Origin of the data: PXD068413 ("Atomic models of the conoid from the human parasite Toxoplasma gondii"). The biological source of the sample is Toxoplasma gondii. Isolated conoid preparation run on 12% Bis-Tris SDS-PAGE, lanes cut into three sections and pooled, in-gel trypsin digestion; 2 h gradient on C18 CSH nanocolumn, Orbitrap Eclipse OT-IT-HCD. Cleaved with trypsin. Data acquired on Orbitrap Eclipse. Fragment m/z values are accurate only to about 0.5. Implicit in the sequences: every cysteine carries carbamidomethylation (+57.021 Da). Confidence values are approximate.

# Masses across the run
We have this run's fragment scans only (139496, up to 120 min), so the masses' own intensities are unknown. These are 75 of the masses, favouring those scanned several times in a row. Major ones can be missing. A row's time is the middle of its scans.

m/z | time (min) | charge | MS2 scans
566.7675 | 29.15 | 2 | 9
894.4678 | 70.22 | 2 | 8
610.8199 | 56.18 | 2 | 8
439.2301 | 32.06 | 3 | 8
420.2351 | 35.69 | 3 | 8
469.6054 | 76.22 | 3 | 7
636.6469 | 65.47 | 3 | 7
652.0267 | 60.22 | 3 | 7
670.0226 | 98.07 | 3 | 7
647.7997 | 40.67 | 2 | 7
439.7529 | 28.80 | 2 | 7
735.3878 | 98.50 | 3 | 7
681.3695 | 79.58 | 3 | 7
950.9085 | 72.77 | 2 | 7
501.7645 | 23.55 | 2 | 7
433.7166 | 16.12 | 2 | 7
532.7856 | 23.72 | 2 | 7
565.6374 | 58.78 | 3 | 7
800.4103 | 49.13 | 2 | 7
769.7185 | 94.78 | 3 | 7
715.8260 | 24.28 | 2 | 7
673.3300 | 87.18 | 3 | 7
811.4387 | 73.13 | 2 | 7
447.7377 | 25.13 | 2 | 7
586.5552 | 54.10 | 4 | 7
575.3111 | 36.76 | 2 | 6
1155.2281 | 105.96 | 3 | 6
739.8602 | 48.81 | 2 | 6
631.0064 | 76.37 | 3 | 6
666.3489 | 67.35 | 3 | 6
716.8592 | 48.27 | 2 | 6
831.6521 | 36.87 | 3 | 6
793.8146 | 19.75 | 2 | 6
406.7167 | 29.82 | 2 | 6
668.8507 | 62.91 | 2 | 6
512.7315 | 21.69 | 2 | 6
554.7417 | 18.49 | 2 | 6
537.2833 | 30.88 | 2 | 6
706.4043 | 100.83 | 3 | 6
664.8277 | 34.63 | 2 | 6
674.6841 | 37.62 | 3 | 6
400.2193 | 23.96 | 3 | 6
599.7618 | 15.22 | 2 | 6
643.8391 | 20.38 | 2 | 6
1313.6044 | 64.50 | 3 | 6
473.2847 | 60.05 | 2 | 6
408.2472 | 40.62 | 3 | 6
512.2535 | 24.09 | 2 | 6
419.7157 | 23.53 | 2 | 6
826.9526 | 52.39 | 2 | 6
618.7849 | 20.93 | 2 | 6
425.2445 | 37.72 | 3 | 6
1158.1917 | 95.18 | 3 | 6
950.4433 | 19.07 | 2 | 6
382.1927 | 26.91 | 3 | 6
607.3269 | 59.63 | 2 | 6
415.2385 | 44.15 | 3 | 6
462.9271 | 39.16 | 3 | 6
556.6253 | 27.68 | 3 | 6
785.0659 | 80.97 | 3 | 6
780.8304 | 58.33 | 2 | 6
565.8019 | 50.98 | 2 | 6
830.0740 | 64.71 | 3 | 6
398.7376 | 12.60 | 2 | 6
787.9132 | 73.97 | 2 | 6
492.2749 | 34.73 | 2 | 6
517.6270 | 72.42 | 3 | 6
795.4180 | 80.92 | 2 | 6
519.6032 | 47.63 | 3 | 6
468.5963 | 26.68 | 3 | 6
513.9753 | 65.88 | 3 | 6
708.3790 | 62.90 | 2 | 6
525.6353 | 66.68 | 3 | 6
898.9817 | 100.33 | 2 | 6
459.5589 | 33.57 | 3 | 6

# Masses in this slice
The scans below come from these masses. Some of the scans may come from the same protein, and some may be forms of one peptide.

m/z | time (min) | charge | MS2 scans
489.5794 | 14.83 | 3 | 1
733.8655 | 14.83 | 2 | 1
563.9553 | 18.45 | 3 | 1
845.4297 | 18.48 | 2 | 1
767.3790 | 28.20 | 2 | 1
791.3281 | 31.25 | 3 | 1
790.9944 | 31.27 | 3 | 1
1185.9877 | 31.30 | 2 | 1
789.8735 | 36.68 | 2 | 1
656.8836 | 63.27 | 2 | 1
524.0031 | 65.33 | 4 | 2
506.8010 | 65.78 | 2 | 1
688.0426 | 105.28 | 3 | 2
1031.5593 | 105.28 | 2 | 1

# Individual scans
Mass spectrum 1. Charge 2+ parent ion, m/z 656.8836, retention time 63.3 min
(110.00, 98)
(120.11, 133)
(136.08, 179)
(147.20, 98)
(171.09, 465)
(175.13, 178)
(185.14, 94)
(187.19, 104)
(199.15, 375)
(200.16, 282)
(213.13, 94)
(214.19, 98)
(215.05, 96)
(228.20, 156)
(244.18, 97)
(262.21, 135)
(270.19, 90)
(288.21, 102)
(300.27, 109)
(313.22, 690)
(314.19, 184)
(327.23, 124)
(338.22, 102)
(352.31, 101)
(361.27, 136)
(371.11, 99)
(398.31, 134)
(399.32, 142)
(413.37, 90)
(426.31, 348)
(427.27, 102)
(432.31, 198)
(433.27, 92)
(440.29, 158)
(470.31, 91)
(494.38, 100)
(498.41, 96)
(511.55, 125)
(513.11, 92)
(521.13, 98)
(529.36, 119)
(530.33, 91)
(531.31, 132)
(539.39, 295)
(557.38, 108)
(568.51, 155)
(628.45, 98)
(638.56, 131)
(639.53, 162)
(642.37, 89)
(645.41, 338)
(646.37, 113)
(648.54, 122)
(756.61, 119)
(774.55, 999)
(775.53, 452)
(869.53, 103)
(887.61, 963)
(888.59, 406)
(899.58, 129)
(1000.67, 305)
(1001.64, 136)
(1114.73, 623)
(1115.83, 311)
Candidate: VVNLIENVAVSR
Conf.: 0.99
Ions assigned: 774.55 -> y7, 887.61 -> y8, 313.22 -> b3, 1114.73 -> y10, 171.09 -> a2, 775.53 -> y7 13C, 888.59 -> y8 13C, 199.15 -> b2, 426.31 -> b4, 645.41 -> y6, 1115.83 -> y10 13C, 1000.67 -> y9, 539.39 -> b5, 432.31 -> y4, 175.13 -> y1, 361.27 -> y3, 1001.64 -> y9 13C, 262.21 -> y2, 398.31 -> a4, 531.31 -> y5, 646.37 -> y6 13C, 869.53 -> y8-H2O, 427.27 -> b4 13C, 244.18 -> y2-H2O

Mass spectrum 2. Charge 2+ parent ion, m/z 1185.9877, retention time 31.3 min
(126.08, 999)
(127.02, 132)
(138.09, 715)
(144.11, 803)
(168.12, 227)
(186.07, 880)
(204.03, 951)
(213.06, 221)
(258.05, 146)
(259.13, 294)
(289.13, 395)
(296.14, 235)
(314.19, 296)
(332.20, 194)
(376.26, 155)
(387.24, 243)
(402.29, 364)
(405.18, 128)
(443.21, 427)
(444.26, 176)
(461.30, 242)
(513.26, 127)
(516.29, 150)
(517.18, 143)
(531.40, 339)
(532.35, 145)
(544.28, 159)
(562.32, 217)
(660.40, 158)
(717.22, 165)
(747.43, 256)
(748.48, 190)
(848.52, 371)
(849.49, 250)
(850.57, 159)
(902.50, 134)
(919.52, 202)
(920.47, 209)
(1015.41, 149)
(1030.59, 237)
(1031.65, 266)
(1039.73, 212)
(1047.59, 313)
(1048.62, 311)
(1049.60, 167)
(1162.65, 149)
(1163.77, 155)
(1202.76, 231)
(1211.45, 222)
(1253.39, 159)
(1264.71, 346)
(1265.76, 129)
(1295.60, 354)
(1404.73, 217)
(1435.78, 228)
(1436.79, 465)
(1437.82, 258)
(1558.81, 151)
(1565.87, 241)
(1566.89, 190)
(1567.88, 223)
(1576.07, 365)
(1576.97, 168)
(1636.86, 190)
Candidate: EM[Oxidation]QENSAEGDTDQATSEELGGR selected as M+1
Conf.: 0.95
Ions assigned: 289.13 -> y3, 848.52 -> y8, 402.29 -> y4, 531.40 -> y5, 1047.59 -> y10, 259.13 -> b2-H2O, 747.43 -> y7, 849.49 -> y8 13C, 387.24 -> b3-H2O, 1030.59 -> y10-NH3, 1435.78 -> y14, 919.52 -> y9, 717.22 -> b6-H2O, 660.40 -> y6, 516.29 -> b4-H2O, 1162.65 -> y11, 532.35 -> y5 13C, 902.50 -> y9-NH3, 405.18 -> b3, 513.26 -> y5-H2O

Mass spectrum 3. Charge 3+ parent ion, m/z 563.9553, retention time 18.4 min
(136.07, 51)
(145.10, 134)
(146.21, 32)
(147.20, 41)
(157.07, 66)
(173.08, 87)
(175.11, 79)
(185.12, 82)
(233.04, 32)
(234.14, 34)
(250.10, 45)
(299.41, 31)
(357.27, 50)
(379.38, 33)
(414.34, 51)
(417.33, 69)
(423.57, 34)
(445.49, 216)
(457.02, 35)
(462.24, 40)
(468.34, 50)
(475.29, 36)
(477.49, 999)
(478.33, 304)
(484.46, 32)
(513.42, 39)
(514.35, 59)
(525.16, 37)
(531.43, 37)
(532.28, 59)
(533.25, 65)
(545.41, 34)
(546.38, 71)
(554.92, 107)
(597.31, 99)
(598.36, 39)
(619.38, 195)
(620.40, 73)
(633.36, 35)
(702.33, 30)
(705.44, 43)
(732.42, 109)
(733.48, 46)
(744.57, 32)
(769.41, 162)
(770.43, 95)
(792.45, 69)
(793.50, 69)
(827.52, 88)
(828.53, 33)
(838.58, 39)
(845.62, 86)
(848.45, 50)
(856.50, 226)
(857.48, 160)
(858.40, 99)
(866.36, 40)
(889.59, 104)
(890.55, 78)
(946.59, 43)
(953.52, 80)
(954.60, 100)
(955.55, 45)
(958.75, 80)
Candidate: RTQQTETLLSDQNR
Conf.: 0.99
Ions assigned: 619.38 -> y5, 145.10 -> y2²⁺, 732.42 -> y6, 597.31 -> b5-H2O, 827.52 -> b7-H2O or y7-H2O, 845.62 -> y7 or b7, 958.75 -> b8, 175.11 -> y1, 620.40 -> y5 13C, 417.33 -> y3, 532.28 -> y4, 733.48 -> y6 13C, 946.59 -> y8, 744.57 -> b6

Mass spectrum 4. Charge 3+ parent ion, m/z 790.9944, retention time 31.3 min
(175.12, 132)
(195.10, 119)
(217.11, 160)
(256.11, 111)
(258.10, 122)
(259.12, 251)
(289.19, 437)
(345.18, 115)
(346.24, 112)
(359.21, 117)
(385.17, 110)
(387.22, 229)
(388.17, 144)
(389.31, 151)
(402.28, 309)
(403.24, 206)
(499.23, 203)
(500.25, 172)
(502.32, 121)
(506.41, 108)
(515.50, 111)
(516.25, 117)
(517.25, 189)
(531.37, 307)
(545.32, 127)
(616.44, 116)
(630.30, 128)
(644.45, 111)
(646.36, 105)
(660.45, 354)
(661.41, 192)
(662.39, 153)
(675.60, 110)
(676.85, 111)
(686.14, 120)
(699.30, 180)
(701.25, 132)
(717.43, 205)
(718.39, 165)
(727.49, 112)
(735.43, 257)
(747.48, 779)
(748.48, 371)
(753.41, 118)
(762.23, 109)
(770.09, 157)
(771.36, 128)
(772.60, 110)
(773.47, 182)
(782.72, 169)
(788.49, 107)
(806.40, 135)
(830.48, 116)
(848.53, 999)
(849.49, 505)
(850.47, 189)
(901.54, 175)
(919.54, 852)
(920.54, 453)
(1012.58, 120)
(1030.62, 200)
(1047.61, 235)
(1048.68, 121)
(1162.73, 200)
Candidate: EM[Oxidation]QENSAEGDTDQATSEELGGR selected as M+1
Conf.: 0.99
Ions assigned: 848.53 -> y8, 919.54 -> y9, 747.48 -> y7, 849.49 -> y8 13C, 289.19 -> y3, 748.48 -> y7 13C, 660.45 -> y6, 402.28 -> y4, 531.37 -> y5, 735.43 -> b6, 1047.61 -> y10, 387.22 -> b3-H2O, 717.43 -> b13-H2O²⁺ or b6-H2O, 1030.62 -> y10-NH3, 1162.73 -> y11, 661.41 -> y6 13C, 517.25 -> b4-NH3, 901.54 -> y9-H2O, 806.40 -> b7, 175.12 -> y1, 630.30 -> b5-H2O, 1048.68 -> y10 13C, 516.25 -> b4-H2O, 830.48 -> y8-H2O, 762.23 -> b14²⁺

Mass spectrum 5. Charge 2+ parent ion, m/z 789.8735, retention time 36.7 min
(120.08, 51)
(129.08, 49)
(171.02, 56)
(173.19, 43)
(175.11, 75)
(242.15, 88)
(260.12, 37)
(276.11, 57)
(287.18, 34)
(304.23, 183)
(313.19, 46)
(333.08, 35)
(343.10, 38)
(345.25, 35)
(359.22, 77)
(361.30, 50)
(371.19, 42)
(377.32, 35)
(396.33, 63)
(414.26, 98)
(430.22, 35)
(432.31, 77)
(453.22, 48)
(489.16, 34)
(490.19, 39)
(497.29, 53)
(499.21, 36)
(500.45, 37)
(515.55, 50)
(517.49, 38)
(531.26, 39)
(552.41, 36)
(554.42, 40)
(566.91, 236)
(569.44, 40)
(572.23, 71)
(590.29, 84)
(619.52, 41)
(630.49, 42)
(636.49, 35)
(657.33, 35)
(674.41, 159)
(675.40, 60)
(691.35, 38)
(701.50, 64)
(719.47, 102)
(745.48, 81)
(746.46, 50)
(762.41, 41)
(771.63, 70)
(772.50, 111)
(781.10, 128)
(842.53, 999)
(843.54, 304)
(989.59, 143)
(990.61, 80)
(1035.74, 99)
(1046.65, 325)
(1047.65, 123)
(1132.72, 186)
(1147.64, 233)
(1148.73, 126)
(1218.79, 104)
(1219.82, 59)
Candidate: TSATATGFPAPSADER
Conf.: 0.99
Ions assigned: 842.53 -> y8, 1046.65 -> y10, 843.54 -> y8 13C, 1147.64 -> y11, 1132.72 -> a13, 304.23 -> y2, 674.41 -> y6, 989.59 -> y9, 781.10 -> precursor-H2O²⁺, 1148.73 -> y11 13C, 1047.65 -> y10 13C, 1218.79 -> y12, 719.47 -> b8-H2O, 414.26 -> b5-H2O, 242.15 -> b3-H2O, 590.29 -> b7, 745.48 -> y7, 990.61 -> y9 13C, 432.31 -> b5, 175.11 -> y1, 675.40 -> y6 13C, 1219.82 -> y12 13C, 120.08 -> immonium F, 746.46 -> y7 13C, 361.30 -> b4, 490.19 -> y4, 260.12 -> b3, 657.33 -> y6-NH3, 287.18 -> y2-NH3

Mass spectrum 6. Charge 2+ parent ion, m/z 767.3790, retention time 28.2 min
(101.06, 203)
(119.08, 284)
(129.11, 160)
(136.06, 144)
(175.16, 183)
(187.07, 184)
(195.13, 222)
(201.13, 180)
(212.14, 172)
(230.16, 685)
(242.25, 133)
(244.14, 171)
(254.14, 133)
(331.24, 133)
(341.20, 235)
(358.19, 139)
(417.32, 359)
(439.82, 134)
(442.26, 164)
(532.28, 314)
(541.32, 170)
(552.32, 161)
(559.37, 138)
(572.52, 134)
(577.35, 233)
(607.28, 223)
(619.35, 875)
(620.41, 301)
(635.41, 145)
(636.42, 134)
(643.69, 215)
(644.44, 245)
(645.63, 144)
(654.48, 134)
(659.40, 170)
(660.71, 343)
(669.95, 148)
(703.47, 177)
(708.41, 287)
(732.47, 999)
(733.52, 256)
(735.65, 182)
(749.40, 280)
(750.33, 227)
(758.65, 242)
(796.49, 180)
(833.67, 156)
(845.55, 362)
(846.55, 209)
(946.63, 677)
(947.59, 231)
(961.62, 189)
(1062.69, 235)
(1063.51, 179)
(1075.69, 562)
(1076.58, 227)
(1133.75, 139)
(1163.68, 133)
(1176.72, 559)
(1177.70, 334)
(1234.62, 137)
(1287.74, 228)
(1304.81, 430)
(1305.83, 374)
Relative to scan 3, the neutral mass is about 156.10 Da lighter. Shared peaks include scan 3's y1, y3, y4, y5, y6 and y8.
Candidate: TQQTETLLSDQNR
Conf.: 0.99
Ions assigned: 732.47 -> y6, 619.35 -> y5, 230.16 -> b2, 946.63 -> y8, 1075.69 -> y9, 1176.72 -> y10, 1304.81 -> y11, 1305.83 -> y11 13C, 845.55 -> y7, 417.32 -> y3, 1177.70 -> y10 13C, 532.28 -> y4, 620.41 -> y5 13C, 733.52 -> y6 13C, 758.65 -> precursor-H2O²⁺, 341.20 -> b3-NH3, 947.59 -> y8 13C, 1287.74 -> y11-NH3, 1076.58 -> y9 13C, 846.55 -> y7 13C, 175.16 -> y1, 212.14 -> b2-H2O, 442.26 -> b4-NH3, 358.19 -> b3

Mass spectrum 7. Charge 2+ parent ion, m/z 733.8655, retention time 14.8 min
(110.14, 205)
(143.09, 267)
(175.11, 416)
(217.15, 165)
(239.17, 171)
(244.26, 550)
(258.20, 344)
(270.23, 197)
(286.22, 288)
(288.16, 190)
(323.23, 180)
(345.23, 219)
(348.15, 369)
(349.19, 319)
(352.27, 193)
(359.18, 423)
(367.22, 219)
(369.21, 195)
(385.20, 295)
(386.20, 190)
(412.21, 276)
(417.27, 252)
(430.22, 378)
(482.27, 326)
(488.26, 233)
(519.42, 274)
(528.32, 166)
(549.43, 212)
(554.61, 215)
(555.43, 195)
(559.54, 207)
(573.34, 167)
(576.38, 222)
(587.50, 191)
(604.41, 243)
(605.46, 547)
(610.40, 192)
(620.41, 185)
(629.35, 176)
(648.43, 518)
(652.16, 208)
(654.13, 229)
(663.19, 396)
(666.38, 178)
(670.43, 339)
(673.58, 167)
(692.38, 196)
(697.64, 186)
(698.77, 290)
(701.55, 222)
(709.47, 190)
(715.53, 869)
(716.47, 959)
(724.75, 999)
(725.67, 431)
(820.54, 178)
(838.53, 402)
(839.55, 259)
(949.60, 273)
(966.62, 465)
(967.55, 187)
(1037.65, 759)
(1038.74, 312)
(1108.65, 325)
Candidate: AADTAAQEVQHTPK
Conf.: 0.99
Ions assigned: 724.75 -> precursor-H2O²⁺, 1037.65 -> y9, 244.26 -> y2, 605.46 -> y11²⁺, 966.62 -> y8, 359.18 -> b4, 838.53 -> y7, 663.19 -> y12²⁺, 430.22 -> b5, 258.20 -> b3, 482.27 -> y4, 1108.65 -> y10, 1038.74 -> y9 13C, 412.21 -> b5-H2O, 519.42 -> y9²⁺, 143.09 -> b2, 839.55 -> y7 13C, 345.23 -> y3, 110.14 -> immonium H, 610.40 -> y5, 709.47 -> y6, 820.54 -> y7-H2O, 629.35 -> b7

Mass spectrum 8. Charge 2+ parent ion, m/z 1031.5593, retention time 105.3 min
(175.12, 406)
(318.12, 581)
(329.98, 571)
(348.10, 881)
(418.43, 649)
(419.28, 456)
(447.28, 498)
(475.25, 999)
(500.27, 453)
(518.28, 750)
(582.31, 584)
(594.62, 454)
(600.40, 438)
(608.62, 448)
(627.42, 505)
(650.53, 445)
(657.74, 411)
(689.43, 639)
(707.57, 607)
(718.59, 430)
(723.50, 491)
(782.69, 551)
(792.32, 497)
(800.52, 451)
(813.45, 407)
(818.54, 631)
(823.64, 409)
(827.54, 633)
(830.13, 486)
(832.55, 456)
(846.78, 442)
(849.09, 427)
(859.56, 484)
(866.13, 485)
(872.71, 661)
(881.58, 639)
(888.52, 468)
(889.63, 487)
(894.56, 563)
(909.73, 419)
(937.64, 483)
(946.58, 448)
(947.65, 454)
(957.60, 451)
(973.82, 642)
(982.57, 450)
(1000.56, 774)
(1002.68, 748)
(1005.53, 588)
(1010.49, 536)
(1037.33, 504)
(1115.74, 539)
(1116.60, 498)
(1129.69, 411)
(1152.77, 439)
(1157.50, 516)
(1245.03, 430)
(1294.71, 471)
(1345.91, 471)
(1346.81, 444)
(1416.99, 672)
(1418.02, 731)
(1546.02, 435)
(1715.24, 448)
Candidate: VTM[Oxidation]VAQATELLAETLGTVAK
Conf.: 0.99
Ions assigned: 475.25 -> y5, 348.10 -> b3, 518.28 -> b5, 1002.68 -> y10, 1418.02 -> y14 13C, 1416.99 -> y14, 418.43 -> y4, 689.43 -> y7, 818.54 -> y8 or b8, 1115.74 -> y11, 447.28 -> b4, 889.63 -> y9, 1345.91 -> y13, 947.65 -> b9, 500.27 -> b5-H2O, 800.52 -> b8-H2O or y8-H2O, 1715.24 -> y17, 1346.81 -> y13 13C

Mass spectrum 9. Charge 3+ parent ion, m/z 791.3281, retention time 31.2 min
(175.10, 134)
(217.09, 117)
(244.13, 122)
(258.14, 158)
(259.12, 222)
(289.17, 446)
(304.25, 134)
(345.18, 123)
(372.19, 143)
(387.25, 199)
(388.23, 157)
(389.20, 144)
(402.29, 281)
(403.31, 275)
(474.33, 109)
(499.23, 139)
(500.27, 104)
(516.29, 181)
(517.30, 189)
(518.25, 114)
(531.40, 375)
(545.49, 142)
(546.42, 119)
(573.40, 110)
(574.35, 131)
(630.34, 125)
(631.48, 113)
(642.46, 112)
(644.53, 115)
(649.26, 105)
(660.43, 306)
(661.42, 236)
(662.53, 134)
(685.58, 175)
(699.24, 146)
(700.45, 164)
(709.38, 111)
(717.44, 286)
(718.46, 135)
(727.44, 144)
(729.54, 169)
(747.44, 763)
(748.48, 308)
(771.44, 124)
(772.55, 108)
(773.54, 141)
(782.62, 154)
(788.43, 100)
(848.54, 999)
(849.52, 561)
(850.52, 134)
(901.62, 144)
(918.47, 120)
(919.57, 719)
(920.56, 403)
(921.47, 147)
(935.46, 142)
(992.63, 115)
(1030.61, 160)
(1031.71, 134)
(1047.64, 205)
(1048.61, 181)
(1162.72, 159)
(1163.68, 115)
Candidate: EM[Oxidation]QENSAEGDTDQATSEELGGR selected as M+2
Conf.: 0.99
Ions assigned: 848.54 -> y8, 747.44 -> y7, 919.57 -> y9, 849.52 -> y8 13C, 289.17 -> y3, 531.40 -> y5, 748.48 -> y7 13C, 660.43 -> y6, 717.44 -> b13-H2O²⁺ or b6-H2O, 402.29 -> y4, 1047.64 -> y10, 387.25 -> b3-H2O, 517.30 -> b4-NH3, 516.29 -> b4-H2O, 1030.61 -> y10-NH3, 1162.72 -> y11, 935.46 -> b8, 175.10 -> y1, 630.34 -> b5-H2O, 1163.68 -> y11 13C, 642.46 -> y6-H2O, 788.43 -> b7-H2O

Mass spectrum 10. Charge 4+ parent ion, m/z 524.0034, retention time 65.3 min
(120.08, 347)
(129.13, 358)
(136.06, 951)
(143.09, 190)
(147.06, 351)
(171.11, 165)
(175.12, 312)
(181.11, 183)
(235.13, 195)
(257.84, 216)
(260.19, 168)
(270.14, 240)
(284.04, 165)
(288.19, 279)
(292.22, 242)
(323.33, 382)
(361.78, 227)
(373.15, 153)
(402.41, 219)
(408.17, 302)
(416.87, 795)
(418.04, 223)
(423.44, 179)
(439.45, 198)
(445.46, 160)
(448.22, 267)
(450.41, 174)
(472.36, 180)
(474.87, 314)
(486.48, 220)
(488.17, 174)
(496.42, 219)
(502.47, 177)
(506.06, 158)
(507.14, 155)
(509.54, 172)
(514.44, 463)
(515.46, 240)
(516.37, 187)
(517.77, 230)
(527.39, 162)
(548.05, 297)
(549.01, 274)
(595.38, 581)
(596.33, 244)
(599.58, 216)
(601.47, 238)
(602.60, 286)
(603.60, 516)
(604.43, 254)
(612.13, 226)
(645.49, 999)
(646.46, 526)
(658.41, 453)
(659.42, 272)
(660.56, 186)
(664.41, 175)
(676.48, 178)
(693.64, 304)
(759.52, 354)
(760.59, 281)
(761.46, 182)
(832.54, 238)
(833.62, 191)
Candidate: SM[Oxidation]VNFLYQFDPAHAATHK
Conf.: 0.99
Ions assigned: 136.06 -> immonium Y, 416.87 -> y8²⁺, 595.38 -> b5, 129.13 -> y1-H2O, 147.06 -> y1, 120.08 -> immonium F, 693.64 -> y12²⁺, 548.05 -> y10²⁺, 448.22 -> b4, 596.33 -> b5 13C, 832.54 -> y8, 612.13 -> y11²⁺, 235.13 -> b2, 664.41 -> y6, 284.04 -> y2, 527.39 -> y5

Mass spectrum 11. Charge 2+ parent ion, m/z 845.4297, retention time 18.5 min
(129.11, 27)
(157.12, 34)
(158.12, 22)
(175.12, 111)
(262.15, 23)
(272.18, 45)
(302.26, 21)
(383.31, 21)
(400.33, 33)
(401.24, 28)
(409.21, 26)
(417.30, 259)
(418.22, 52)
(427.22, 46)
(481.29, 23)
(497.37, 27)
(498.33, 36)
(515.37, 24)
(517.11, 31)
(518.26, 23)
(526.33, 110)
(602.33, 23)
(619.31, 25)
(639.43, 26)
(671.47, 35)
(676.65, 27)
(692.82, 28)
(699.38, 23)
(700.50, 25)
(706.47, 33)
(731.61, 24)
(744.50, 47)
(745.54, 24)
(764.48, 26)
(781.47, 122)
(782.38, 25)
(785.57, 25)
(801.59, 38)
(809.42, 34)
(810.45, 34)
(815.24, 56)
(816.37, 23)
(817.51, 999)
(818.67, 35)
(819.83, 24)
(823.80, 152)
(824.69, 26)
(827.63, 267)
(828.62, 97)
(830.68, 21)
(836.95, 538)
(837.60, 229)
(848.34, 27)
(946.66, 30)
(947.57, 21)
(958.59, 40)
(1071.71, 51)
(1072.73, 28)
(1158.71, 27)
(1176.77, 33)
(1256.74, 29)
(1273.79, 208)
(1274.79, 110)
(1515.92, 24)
The same neutral mass as scan 3, in a different charge state and at about the same time. Recurring here: scan 3's b6, b8, y1, y3, y5 and y8.
Candidate: RTQQTETLLSDQNR
Conf.: 0.99
Ions assigned: 817.51 -> a7, 827.63 -> b7-H2O or y7-H2O, 417.30 -> y3, 1273.79 -> b11, 175.12 -> y1, 1274.79 -> b11 13C, 418.22 -> y3 13C, 1071.71 -> b9, 744.50 -> b6, 272.18 -> y2-NH3, 958.59 -> b8, 157.12 -> y1-H2O, 400.33 -> y3-NH3, 1176.77 -> y10, 946.66 -> y8, 1256.74 -> b11-NH3, 1072.73 -> b9 13C, 497.37 -> b4-NH3, 129.11 -> a1, 619.31 -> y5, 515.37 -> y4-NH3, 745.54 -> b6 13C, 602.33 -> y5-NH3, 947.57 -> y8 13C

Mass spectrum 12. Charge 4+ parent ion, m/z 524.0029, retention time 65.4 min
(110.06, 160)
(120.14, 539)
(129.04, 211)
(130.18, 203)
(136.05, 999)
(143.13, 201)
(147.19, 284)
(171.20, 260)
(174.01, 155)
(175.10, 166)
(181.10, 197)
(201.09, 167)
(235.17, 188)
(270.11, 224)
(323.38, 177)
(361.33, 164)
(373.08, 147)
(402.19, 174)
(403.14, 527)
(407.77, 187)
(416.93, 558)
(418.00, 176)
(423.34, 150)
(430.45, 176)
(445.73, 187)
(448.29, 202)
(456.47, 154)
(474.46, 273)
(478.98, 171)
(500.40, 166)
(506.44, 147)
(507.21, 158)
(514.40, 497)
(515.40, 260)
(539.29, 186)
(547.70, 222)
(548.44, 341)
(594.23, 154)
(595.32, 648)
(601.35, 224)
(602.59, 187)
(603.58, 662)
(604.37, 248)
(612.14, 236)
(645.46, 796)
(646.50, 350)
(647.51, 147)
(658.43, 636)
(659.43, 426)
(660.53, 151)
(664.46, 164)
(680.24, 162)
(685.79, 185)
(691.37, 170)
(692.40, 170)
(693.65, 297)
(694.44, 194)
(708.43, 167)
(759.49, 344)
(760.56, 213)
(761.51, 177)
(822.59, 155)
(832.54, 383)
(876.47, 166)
The same precursor as scan 10 and at about the same time. Shared peaks include scan 10's b5, y1, y6, y8, y8²⁺, y10²⁺, y11²⁺ and y12²⁺.
Candidate: SM[Oxidation]VNFLYQFDPAHAATHK
Conf.: 0.99
Ions assigned: 136.05 -> immonium Y, 595.32 -> b5, 416.93 -> y8²⁺, 120.14 -> immonium F, 832.54 -> y8, 693.65 -> y12²⁺, 147.19 -> y1, 474.46 -> y9²⁺, 612.14 -> y11²⁺, 547.70 -> y10²⁺, 448.29 -> b4, 235.17 -> b2, 691.37 -> b6-NH3, 708.43 -> b6, 664.46 -> y6, 110.06 -> immonium H, 456.47 -> y4

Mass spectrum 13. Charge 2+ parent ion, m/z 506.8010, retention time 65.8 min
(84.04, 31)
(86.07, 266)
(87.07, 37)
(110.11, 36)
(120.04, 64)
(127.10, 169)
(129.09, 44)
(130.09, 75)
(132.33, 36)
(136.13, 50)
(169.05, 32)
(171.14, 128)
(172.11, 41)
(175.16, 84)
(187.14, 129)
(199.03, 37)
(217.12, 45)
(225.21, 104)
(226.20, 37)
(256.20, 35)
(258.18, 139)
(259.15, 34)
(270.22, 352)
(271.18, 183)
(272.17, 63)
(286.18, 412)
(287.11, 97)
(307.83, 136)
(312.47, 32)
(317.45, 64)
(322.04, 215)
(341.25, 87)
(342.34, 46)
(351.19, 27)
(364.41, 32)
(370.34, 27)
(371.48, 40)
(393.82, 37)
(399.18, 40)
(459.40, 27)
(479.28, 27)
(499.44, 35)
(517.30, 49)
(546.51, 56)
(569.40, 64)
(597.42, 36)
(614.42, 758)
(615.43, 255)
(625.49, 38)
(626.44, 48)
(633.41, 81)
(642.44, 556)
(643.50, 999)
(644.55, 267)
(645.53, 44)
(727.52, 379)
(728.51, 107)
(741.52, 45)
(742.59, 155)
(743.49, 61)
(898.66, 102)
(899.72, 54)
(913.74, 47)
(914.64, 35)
Candidate: VWLPTLQR
Conf.: 0.98
Ions assigned: 614.42 -> y5, 286.18 -> b2, 727.52 -> y6, 86.07 -> immonium L/I, 615.43 -> y5 13C, 258.18 -> a2, 307.83 -> y5²⁺, 728.51 -> y6 13C, 175.16 -> y1, 569.40 -> a5, 517.30 -> y4, 499.44 -> y4-H2O, 364.41 -> y6²⁺

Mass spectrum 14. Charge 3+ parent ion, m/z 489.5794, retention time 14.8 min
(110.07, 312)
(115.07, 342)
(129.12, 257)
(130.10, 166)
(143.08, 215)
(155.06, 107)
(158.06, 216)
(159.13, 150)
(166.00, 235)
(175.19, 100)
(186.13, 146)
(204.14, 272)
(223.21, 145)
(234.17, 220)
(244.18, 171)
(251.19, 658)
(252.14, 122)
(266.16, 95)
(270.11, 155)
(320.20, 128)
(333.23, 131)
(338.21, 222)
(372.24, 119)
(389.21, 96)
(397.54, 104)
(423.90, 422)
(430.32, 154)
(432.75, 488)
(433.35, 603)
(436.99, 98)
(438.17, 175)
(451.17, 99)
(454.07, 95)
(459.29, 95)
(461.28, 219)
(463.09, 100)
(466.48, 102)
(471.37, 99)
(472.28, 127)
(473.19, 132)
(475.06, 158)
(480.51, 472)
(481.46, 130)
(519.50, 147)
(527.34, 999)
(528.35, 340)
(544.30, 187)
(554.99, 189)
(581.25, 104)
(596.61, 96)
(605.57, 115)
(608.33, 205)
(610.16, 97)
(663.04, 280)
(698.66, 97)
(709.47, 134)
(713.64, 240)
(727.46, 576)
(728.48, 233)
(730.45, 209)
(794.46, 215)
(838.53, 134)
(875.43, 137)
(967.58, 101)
Same neutral mass as scan 7, in a different charge state and at about the same time. Shared peaks include scan 7's b5, y2, y5, y6, y7, y9²⁺, y11²⁺ and y12²⁺.
Candidate: AADTAAQEVQHTPK
Conf.: 0.99
Ions assigned: 251.19 -> b6²⁺, 115.07 -> a2, 110.07 -> immonium H, 663.04 -> y12²⁺, 129.12 -> y1-H2O, 143.08 -> b2, 554.99 -> y10²⁺, 244.18 -> y2, 430.32 -> b5, 519.50 -> y9²⁺, 709.47 -> y6, 838.53 -> y7, 605.57 -> y11²⁺, 610.16 -> y5, 698.66 -> y13²⁺

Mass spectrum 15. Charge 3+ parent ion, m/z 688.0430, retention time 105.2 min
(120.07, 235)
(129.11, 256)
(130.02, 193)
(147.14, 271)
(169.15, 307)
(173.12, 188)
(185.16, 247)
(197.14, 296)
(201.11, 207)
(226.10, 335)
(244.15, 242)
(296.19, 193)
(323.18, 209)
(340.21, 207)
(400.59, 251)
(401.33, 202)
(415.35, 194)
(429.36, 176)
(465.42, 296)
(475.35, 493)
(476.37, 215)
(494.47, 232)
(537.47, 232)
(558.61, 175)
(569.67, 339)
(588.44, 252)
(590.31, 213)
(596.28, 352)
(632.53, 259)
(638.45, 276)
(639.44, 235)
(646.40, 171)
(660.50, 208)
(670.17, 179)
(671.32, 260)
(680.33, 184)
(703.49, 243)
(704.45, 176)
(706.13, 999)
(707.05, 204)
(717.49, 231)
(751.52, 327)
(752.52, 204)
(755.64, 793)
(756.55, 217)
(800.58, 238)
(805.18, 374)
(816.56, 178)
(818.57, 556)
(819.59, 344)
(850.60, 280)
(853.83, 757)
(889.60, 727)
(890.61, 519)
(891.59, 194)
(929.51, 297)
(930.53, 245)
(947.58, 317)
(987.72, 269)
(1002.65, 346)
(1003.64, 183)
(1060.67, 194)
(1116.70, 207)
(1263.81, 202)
The same neutral mass as scan 8, in a different charge state and at about the same time. Shared peaks include that scan's b9, y5, y9 and y10.
Candidate: VTM[Oxidation]VAQATELLAETLGTVAK
Conf.: 0.99
Ions assigned: 889.60 -> y9, 818.57 -> y8, 890.61 -> y9 13C, 475.35 -> y5, 1002.65 -> y10, 819.59 -> y8 13C, 947.58 -> b9, 929.51 -> b9-H2O, 147.14 -> y1, 588.44 -> y6, 800.58 -> y8-H2O or b8-H2O, 717.49 -> b7, 476.37 -> y5 13C, 401.33 -> y4-NH3, 1060.67 -> b10, 1003.64 -> y10 13C, 429.36 -> b4-H2O, 558.61 -> y11²⁺, 646.40 -> b6

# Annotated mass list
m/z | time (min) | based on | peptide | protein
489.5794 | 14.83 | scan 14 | AADTAAQEVQHTPK | Uncharacterized protein (A0A125YZ59)
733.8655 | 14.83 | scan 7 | AADTAAQEVQHTPK | Uncharacterized protein (A0A125YZ59)
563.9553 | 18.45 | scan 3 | RTQQTETLLSDQNR | Nucleoporin Nup54 alpha-helical domain-containing protein (A0A125YJ23)
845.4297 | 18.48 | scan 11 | RTQQTETLLSDQNR | Nucleoporin Nup54 alpha-helical domain-containing protein (A0A125YJ23)
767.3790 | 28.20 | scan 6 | TQQTETLLSDQNR | Nucleoporin Nup54 alpha-helical domain-containing protein (A0A125YJ23)
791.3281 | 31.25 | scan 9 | EM[Oxidation]QENSAEGDTDQATSEELGGR selected as M+2 | Uncharacterized protein (A0A125YZ59)
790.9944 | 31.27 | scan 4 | EM[Oxidation]QENSAEGDTDQATSEELGGR selected as M+1 | Uncharacterized protein (A0A125YZ59)
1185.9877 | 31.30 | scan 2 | EM[Oxidation]QENSAEGDTDQATSEELGGR selected as M+1 | Uncharacterized protein (A0A125YZ59)
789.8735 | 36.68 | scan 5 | TSATATGFPAPSADER | Nucleoporin Nup54 alpha-helical domain-containing protein (A0A125YJ23)
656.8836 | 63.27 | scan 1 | VVNLIENVAVSR | Nucleoporin Nup54 alpha-helical domain-containing protein (A0A125YJ23)
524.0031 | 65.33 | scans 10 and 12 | SM[Oxidation]VNFLYQFDPAHAATHK | Nucleoporin Nup54 alpha-helical domain-containing protein (A0A125YJ23)
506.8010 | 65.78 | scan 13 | VWLPTLQR | Nucleoporin Nup54 alpha-helical domain-containing protein (A0A125YJ23)
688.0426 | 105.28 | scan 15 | VTM[Oxidation]VAQATELLAETLGTVAK | Nucleoporin Nup54 alpha-helical domain-containing protein (A0A125YJ23)
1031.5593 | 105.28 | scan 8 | VTM[Oxidation]VAQATELLAETLGTVAK | Nucleoporin Nup54 alpha-helical domain-containing protein (A0A125YJ23)

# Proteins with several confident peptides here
- Scans 1, 3, 5, 6, 8, 10, 11, 12, 13 and 15: 7 peptides of Nucleoporin Nup54 alpha-helical domain-containing protein (TGME49_248500, A0A125YJ23). These scans cover residues 84-115, 169-188, 221-232 and 270-293 of its 346 residues.
- Scans 2, 4, 7, 9 and 14: 2 peptides of Uncharacterized protein (TGME49_239087, A0A125YZ59). These scans cover residues 72-93 and 112-125 of its 150 residues.